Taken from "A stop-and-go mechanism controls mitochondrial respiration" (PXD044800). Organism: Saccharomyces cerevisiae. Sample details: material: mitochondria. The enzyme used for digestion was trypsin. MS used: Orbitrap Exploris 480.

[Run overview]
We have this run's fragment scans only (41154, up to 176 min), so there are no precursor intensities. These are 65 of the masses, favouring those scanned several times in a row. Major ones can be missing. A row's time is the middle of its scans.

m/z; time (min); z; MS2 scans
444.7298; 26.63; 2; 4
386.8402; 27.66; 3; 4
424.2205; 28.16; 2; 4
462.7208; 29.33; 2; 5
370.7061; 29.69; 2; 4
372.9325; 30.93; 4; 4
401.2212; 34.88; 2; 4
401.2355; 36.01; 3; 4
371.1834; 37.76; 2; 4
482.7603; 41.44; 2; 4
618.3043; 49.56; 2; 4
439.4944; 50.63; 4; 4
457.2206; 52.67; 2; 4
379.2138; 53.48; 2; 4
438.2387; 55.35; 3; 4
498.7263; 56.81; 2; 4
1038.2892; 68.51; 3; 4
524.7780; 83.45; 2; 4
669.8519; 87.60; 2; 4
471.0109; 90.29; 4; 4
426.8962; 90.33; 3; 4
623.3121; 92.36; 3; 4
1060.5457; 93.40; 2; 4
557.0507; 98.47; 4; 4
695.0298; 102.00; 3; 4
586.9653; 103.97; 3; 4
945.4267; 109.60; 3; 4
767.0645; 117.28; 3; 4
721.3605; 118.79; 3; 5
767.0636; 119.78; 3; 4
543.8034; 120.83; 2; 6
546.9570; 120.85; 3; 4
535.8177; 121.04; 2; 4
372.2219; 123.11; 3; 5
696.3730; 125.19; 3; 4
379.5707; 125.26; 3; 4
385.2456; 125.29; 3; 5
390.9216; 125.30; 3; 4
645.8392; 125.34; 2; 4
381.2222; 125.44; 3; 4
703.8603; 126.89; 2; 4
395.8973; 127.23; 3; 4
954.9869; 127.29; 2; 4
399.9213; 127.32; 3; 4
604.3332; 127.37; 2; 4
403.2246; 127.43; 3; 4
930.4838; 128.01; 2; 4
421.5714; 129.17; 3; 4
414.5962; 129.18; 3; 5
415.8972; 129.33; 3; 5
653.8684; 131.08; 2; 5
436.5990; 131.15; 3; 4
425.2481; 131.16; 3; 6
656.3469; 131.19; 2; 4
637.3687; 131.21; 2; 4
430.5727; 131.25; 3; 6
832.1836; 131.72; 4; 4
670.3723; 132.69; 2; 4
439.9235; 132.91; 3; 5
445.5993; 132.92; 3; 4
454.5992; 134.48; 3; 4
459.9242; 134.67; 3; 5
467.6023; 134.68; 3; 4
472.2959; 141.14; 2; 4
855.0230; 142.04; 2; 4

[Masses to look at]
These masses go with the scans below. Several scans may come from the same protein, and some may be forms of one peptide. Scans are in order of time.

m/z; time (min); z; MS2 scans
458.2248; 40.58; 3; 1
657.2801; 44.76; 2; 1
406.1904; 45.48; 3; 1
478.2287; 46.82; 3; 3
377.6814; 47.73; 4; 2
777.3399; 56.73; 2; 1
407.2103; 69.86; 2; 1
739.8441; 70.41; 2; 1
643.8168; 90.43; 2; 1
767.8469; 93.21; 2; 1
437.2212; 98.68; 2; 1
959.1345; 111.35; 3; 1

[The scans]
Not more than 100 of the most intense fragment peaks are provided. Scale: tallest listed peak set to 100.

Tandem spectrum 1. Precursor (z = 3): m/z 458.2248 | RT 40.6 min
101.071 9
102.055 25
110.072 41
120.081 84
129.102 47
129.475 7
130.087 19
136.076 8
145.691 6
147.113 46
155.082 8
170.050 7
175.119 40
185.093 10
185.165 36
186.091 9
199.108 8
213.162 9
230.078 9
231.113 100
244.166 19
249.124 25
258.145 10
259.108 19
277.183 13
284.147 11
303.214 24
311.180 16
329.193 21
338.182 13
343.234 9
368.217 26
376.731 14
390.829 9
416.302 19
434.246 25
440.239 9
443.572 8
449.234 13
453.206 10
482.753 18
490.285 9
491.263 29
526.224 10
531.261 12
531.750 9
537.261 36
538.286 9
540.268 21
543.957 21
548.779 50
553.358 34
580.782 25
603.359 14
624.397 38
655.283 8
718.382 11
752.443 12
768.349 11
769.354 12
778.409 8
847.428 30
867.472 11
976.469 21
Marked peaks: 101.071 imm Q, 102.055 a1, 110.072 imm H, 120.081 imm F, 175.119 y1, 230.078 DN internal, 249.124 a2, 259.108 b2-H2O, 277.183 y4^2, 303.214 y2, 368.217 y6-NH3^2, 376.731 y6^2, 416.302 y3, 434.246 y7^2, 482.753 y8-NH3^2, 491.263 y8^2, 540.268 y9-NH3^2, 548.779 y9^2, 553.358 y4, 624.397 y5, 752.443 y6, 867.472 y7
Assignment: EFDNDQAHIKR
Confidence in the match: 99%
Source protein: Cysteine desulfurase, mitochondrial (NFS1, P25374)
Probably co-isolated: VISPEEDAQTRK, charge 3, m/z 458.24; its peaks: 147.113 y1, 213.162 b2, 603.359 y5, 718.382 y6, 847.428 y7, 976.469 y8

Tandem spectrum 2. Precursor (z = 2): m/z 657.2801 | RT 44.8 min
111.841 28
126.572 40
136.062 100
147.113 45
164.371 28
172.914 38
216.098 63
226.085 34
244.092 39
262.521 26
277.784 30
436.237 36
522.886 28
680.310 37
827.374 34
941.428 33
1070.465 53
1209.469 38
Marked peaks: 147.113 y1, 216.098 a2, 226.085 b2-H2O, 244.092 b2, 436.237 y4, 680.310 y6, 827.374 y7, 941.428 y8, 1070.465 y9
Assignment: NEENFEDTSTK
Confidence in the match: 99%
Source protein: Membrane-anchored lipid-binding protein YSP2 (YSP2, Q06681)

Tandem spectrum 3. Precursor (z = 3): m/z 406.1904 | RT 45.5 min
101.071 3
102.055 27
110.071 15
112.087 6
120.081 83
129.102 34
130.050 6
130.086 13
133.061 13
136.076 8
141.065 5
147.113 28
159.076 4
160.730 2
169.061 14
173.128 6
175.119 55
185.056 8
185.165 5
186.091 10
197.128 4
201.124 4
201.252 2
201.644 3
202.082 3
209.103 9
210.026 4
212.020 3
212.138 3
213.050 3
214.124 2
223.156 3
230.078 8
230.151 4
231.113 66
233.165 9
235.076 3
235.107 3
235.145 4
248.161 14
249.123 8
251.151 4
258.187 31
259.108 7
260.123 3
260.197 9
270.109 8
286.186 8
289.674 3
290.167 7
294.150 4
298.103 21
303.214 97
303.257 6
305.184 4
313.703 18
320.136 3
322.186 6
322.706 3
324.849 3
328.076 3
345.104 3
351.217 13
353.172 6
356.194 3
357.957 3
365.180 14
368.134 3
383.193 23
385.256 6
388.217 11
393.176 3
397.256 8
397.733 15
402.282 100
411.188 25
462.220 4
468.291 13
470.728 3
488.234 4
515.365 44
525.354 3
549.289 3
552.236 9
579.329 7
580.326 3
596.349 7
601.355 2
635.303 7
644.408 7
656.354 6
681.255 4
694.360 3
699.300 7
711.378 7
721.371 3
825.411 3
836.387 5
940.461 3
Relative to scan 1, this peptide measures about 156.10 Da lighter. Moved by the same mass: scan 1's y2 to 147.113 (y1 here), y3 to 260.197 (y2 here), y4 to 397.256 (y3 here), y5 to 468.291 (y4 here), y6 to 596.349 (y5 here).
Marked peaks: 101.071 imm Q, 102.055 a1, 110.071 imm H, 120.081 imm F, 129.102 y1-H2O, 130.086 y1-NH3, 147.113 y1, 249.123 a2, 259.108 b2-H2O, 260.197 y2, 290.167 y5-NH3^2, 322.186 AHI internal, 345.104 DND internal, 356.194 y6^2, 397.256 y3, 462.220 y8-NH3^2, 468.291 y4, 470.728 y8^2, 579.329 y5-NH3, 596.349 y5, 694.360 y6-NH3, 711.378 y6, 825.411 y7, 940.461 y8
Assignment: EFDNDQAHIK
Confidence in the match: 99%
Source protein: Cysteine desulfurase, mitochondrial (NFS1, P25374)

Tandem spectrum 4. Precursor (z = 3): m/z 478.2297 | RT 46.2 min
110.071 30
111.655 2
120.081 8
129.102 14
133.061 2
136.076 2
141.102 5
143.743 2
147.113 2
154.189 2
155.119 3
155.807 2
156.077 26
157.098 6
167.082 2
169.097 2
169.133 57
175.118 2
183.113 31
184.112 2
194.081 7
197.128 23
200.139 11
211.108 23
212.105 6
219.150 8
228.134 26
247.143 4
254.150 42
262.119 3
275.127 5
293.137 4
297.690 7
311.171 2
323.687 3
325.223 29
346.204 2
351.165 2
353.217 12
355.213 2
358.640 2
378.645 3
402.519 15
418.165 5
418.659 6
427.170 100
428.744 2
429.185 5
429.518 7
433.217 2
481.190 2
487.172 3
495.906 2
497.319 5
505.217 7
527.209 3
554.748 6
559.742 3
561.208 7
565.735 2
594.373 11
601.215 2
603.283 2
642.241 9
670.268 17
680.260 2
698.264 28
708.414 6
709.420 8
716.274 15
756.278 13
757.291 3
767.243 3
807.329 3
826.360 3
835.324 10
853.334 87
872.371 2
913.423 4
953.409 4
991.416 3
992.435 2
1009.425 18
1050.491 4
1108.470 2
Marked peaks: 110.071 imm H, 129.102 VG-CO internal, 156.077 y1, 157.098 VG internal, 169.133 PV-CO internal, 197.128 PV internal, 200.139 a2, 211.108 b2-NH3, 212.105 NP internal, 228.134 b2, 254.150 PVG internal, 275.127 y2-H2O, 293.137 y2, 311.171 NPV internal, 353.217 PVGV internal, 378.645 y6^2, 402.519 y11^3, 418.165 y7-H2O^2, 418.659 y7-NH3^2, 427.170 y7^2, 487.172 DD[Dehydrated]HH internal, 505.217 y9^2, 527.209 y4, 554.748 y10^2, 561.208 PNDD[Dehydrated]H internal, 603.283 y11^2, 642.241 y5, 698.264 PNDD[Dehydrated]HH internal, 756.278 y6, 835.324 y7-H2O, 853.334 y7, 991.416 y9-H2O, 1009.425 y9
Assignment: LNPVGVPNDD[Dehydrated]HHH
Confidence in the match: 65%
Next best: LNPVGVPND[Dehydrated]DHHH, probability 20%
These differ only in where the modification sits.
Source protein: Cytochrome c oxidase subunit 4, mitochondrial (COX4, P04037)

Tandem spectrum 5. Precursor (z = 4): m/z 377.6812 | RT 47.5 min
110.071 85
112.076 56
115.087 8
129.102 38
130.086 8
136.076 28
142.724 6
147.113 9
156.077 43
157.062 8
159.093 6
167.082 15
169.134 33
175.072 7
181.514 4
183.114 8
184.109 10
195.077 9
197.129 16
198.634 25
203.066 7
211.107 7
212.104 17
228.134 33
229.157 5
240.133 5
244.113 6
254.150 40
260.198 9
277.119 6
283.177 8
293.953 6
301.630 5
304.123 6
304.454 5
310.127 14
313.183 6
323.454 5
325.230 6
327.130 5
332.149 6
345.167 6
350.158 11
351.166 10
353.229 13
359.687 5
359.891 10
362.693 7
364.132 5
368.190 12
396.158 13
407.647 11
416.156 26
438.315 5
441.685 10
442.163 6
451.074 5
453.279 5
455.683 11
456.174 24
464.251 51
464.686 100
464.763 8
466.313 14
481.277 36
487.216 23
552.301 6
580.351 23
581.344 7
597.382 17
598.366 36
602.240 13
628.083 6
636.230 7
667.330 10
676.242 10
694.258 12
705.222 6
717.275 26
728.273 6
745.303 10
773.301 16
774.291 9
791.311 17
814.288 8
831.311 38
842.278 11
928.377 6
Marked peaks: 110.071 imm H, 156.077 y1, 169.134 PV-CO internal, 184.109 NP-CO internal, 197.129 PV internal, 211.107 b2-NH3, 212.104 NP internal, 228.134 b2, 244.113 y3^2, 254.150 PVG internal, 301.630 y4^2, 310.127 y7^3, 327.130 PND internal, 332.149 y2-H2O, 350.158 y2, 368.190 NPVG internal, 407.647 y6-NH3^2, 416.156 y6^2, 455.683 y7-H2O^2, 456.174 y7-NH3^2, 464.251 b5-NH3, 464.686 y7^2, 481.277 b5, 487.216 y3, 580.351 b6, 602.240 y4, 717.275 y5, 773.301 PNDDHH[Carbamidomethyl] internal, 814.288 y6-NH3, 831.311 y6, 928.377 y7
Assignment: LNPVGVPNDDHH[Carbamidomethyl]H
Confidence in the match: 70%
Source protein: Cytochrome c oxidase subunit 4, mitochondrial (COX4, P04037), if the peptide is right

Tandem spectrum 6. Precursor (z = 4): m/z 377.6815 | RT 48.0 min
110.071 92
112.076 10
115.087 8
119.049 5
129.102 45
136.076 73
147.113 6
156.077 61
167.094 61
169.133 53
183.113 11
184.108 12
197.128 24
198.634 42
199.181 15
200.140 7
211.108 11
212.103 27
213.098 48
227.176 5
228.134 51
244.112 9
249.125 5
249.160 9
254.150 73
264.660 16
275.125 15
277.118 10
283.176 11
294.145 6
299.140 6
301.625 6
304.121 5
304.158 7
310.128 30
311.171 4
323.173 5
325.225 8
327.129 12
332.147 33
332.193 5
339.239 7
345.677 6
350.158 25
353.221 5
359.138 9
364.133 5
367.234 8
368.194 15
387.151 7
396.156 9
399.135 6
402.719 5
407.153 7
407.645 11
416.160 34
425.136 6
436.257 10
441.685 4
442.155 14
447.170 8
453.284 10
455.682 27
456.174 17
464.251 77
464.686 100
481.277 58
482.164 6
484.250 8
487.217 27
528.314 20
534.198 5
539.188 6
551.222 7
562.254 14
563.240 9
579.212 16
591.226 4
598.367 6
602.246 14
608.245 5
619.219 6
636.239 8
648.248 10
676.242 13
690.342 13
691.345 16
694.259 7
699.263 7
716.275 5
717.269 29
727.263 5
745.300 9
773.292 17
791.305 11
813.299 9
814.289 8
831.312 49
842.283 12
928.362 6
Marked peaks: 110.071 imm H, 156.077 y1, 169.133 PV-CO internal, 184.108 NP-CO internal, 197.128 PV internal, 200.140 a2, 211.108 b2-NH3, 212.103 NP internal, 228.134 b2, 244.112 y3^2, 254.150 PVG internal, 301.625 y4^2, 310.128 y7^3, 311.171 NPV internal, 327.129 PND internal, 332.147 y2-H2O, 350.158 y2, 353.221 PVGV internal, 359.138 y5^2, 368.194 NPVG internal, 407.153 y6-H2O^2, 407.645 y6-NH3^2, 416.160 y6^2, 442.155 PNDD internal, 447.170 DHH[Carbamidomethyl] internal, 453.284 a5, 455.682 y7-H2O^2, 456.174 y7-NH3^2, 464.251 b5-NH3, 464.686 y7^2, 481.277 b5, 482.164 NDDH internal, 487.217 y3, 579.212 PNDDH internal, 602.246 y4, 699.263 y5-H2O, 717.269 y5, 773.292 PNDDHH[Carbamidomethyl] internal, 813.299 y6-H2O, 814.289 y6-NH3, 831.312 y6, 928.362 y7
Assignment: LNPVGVPNDDHH[Carbamidomethyl]H
Confidence in the match: 35%
Next best: LNPVGVPNDDHHH[Carbamidomethyl], probability 35%
These differ only in where the modification sits.
Source protein: Cytochrome c oxidase subunit 4, mitochondrial (COX4, P04037), if the peptide is right

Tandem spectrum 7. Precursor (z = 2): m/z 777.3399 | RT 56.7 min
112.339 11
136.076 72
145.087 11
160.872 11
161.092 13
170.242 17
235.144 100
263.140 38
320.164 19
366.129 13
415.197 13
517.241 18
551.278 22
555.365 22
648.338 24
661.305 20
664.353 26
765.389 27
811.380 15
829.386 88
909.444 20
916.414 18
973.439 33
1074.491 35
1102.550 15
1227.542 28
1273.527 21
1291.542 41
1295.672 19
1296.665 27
Marked peaks: 136.076 imm Y, 235.144 a2, 263.140 b2, 320.164 b3, 415.197 y8^2, 517.241 y4, 661.305 y6, 765.389 y8-CH4SO, 811.380 y8-H2O, 829.386 y8, 909.444 y10-CH4SO, 916.414 y9, 973.439 y10, 1074.491 y11, 1227.542 y13-CH4SO, 1273.527 y13-H2O, 1291.542 y13
Assignment: YVGC[Carbamidomethyl]TGSPAGSHTIM[Oxidation]
Confidence in the match: 99%
Source protein: Cytochrome c oxidase subunit 4, mitochondrial (COX4, P04037)

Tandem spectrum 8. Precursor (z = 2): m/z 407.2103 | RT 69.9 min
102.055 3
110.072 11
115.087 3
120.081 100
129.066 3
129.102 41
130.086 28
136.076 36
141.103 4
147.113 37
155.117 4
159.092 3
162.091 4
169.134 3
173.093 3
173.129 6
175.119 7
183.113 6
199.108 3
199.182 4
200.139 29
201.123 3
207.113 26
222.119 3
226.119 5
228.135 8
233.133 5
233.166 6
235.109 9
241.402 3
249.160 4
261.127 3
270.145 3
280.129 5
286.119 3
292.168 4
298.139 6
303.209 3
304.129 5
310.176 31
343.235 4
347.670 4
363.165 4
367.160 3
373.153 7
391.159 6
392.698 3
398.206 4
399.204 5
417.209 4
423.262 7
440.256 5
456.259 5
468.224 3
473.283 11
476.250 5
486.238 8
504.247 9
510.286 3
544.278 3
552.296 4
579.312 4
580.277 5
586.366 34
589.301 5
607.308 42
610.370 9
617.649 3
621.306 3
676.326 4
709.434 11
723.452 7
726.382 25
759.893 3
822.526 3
Marked peaks: 120.081 imm F, 129.102 y1-H2O, 130.086 y1-NH3, 136.076 imm Y, 147.113 y1, 173.129 SL-CO internal, 183.113 SL-H2O internal, 201.123 SL internal, 207.113 a2, 235.109 b2, 270.145 S[Dehydrated]SL internal, 286.119 b3-H2O, 292.168 y2-H2O, 304.129 b3, 310.176 y2, 363.165 a4, 373.153 b4-H2O, 391.159 b4, 398.206 precursor-H2O^2, 423.262 y3, 476.250 a5, 486.238 b5-H2O, 504.247 b5, 510.286 y4, 579.312 y5, 726.382 y6
Assignment: SFS[Dehydrated]SLYK
Confidence in the match: 85%
Source protein: Cytochrome b-c1 complex subunit 9, mitochondrial (QCR9, P22289) (or a close relative)

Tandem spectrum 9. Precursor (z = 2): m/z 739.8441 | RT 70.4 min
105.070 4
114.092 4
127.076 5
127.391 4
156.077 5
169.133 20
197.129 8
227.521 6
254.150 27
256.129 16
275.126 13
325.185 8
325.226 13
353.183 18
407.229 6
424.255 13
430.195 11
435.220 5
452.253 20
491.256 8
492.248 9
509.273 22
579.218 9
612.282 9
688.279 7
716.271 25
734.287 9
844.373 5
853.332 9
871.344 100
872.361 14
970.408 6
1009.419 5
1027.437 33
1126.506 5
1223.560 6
Marked peaks: 114.092 a1, 156.077 y1, 169.133 PV-CO internal, 197.129 PV internal, 254.150 PVG internal, 256.129 b2, 275.126 y2-H2O, 325.185 a3, 353.183 b3, 424.255 a4, 430.195 y3, 435.220 b4-NH3, 452.253 b4, 492.248 b5-NH3, 509.273 b5, 579.218 PNDDH internal, 612.282 y11^2, 716.271 PNDDHH internal, 853.332 y7-H2O, 871.344 y7, 970.408 y8, 1009.419 y9-H2O, 1027.437 y9, 1126.506 y10, 1223.560 y11
Assignment: [Formyl]-LNPVGVPNDDHHH
Confidence in the match: 90%
Source protein: Cytochrome c oxidase subunit 4, mitochondrial (COX4, P04037)

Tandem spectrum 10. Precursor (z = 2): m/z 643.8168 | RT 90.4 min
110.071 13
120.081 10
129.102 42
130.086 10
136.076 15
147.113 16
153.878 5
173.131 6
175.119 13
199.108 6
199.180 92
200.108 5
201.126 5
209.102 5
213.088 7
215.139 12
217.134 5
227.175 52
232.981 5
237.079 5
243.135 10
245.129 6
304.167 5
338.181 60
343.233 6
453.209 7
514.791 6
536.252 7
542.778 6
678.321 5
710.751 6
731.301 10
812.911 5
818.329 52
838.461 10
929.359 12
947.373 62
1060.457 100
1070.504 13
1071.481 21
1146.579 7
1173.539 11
Marked peaks: 136.076 imm Y, 175.119 y1, 199.180 a2, 215.139 IE-CO internal, 227.175 b2, 243.135 IE internal, 338.181 y2, 453.209 y3, 731.301 y5, 818.329 y6, 929.359 y7-H2O, 947.373 y7, 1060.457 y8, 1173.539 y9
Assignment: IIIESYDDYR
Confidence in the match: 99%
Source protein: Cytochrome c oxidase subunit 4, mitochondrial (COX4, P04037)

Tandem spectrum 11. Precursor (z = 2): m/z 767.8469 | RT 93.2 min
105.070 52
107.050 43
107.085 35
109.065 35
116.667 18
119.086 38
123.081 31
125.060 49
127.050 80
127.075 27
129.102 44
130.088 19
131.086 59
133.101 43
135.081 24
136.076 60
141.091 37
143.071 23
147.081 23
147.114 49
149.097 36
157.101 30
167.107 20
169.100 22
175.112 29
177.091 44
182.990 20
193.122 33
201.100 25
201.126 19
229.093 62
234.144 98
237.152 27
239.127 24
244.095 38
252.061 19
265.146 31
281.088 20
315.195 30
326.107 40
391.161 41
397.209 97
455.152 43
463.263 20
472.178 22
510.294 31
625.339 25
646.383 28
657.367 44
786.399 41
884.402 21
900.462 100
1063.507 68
Marked peaks: -
Assignment: unassigned

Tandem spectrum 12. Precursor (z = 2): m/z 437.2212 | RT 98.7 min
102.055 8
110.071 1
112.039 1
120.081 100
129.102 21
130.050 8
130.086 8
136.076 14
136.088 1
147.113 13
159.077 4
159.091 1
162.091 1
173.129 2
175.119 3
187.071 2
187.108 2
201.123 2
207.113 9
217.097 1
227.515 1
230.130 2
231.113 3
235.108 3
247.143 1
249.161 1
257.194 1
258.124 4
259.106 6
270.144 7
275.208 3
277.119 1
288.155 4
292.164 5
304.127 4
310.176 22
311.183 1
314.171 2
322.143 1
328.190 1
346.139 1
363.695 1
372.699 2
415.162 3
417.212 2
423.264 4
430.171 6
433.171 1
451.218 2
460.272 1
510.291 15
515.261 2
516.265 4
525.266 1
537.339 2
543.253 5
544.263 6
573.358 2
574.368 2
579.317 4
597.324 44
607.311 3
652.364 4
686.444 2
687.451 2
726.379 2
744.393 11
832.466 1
Relative to scan 8, the neutral mass is about 60.02 Da heavier. Shared peaks include that scan's y1, y2, y3 and y4.
Marked peaks: 102.055 a1, 120.081 imm F, 129.102 y1-H2O, 130.050 b1, 130.086 y1-NH3, 136.076 imm Y, 147.113 y1, 173.129 SL-CO internal, 201.123 SL internal, 207.113 FS-CO internal, 217.097 FS-H2O internal, 235.108 FS internal, 259.106 b2-H2O, 270.144 SSL-H2O internal, 277.119 b2, 288.155 SSL internal, 292.164 y2-H2O, 310.176 y2, 346.139 b3-H2O, 363.695 y6-H2O^2, 372.699 y6^2, 423.264 y3, 433.171 b4-H2O, 451.218 SSLY internal, 510.291 y4, 579.317 y5-H2O, 597.324 y5, 726.379 y6-H2O, 744.393 y6
Assignment: [Acetyl]-SFSSLYK
Confidence in the match: 98%
Source protein: Cytochrome b-c1 complex subunit 9, mitochondrial (QCR9, P22289) (or a close relative)

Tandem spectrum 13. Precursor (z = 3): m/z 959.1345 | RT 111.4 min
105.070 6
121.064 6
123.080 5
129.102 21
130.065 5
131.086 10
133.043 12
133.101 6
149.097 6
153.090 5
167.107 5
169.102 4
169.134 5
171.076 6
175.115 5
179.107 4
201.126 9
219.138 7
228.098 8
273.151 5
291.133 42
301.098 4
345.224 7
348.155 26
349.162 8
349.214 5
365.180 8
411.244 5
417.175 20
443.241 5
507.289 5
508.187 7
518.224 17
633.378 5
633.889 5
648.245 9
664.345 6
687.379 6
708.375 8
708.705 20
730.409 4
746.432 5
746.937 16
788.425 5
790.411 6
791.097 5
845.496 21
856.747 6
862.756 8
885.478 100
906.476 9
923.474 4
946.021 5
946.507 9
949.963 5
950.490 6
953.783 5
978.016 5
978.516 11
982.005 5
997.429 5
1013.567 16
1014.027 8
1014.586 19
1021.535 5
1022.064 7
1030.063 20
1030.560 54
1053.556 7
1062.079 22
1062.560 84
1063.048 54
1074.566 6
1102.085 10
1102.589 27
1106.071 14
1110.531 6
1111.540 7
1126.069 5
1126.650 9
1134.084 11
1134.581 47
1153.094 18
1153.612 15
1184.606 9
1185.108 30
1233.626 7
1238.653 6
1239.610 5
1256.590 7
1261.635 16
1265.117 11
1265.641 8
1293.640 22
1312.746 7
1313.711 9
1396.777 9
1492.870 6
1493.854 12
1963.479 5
Marked peaks: 133.043 imm C(cam), 291.133 b2, 345.224 y3, 348.155 b3, 443.241 y8^2, 507.289 y9^2, 508.187 b4, 648.245 b6-H2O, 687.379 y6, 788.425 y7, 885.478 y8, 978.016 y17^2, 978.516 y17^2+i, 1013.567 y9, 1053.556 y19-NH3^2, 1102.085 y21-CH4SO^2, 1126.650 y10, 1134.084 y21^2, 1184.606 y22^2, 1312.746 y11
Assignment: [Formyl]-YVGC[Carbamidomethyl]TGSPAGSHTIM[Oxidation]WLKPTVNEVAR
Confidence in the match: 35%
Source protein: Cytochrome c oxidase subunit 4, mitochondrial (COX4, P04037), if the peptide is right

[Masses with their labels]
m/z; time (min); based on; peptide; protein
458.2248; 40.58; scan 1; EFDNDQAHIKR; NFS1
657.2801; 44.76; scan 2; NEENFEDTSTK; YSP2
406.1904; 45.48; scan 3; EFDNDQAHIK; NFS1
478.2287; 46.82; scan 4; LNPVGVPNDD[Dehydrated]HHH (site uncertain); COX4
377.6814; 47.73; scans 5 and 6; LNPVGVPNDDHH[Carbamidomethyl]H (uncertain); COX4, if the peptide is right
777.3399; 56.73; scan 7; YVGC[Carbamidomethyl]TGSPAGSHTIM[Oxidation]; COX4
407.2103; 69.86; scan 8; SFS[Dehydrated]SLYK; QCR9 (or a close relative)
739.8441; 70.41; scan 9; [Formyl]-LNPVGVPNDDHHH; COX4
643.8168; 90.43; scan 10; IIIESYDDYR; COX4
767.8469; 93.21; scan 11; no label; -
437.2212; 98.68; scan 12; [Acetyl]-SFSSLYK; QCR9 (or a close relative)
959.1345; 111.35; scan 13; [Formyl]-YVGC[Carbamidomethyl]TGSPAGSHTIM[Oxidation]WLKPTVNEVAR (only a guess); COX4, if the peptide is right

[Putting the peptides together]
- Scans 1 and 3: 2 peptides of Cysteine desulfurase, mitochondrial (NFS1, P25374). These scans cover residues 355-365 of its 497 residues.
- Scans 4, 7, 9 and 10: 3 peptides of Cytochrome c oxidase subunit 4, mitochondrial (COX4, P04037). These scans cover residues 98-122 and 143-155 of its 155 residues. Scans 5, 6 and 13 may belong here too.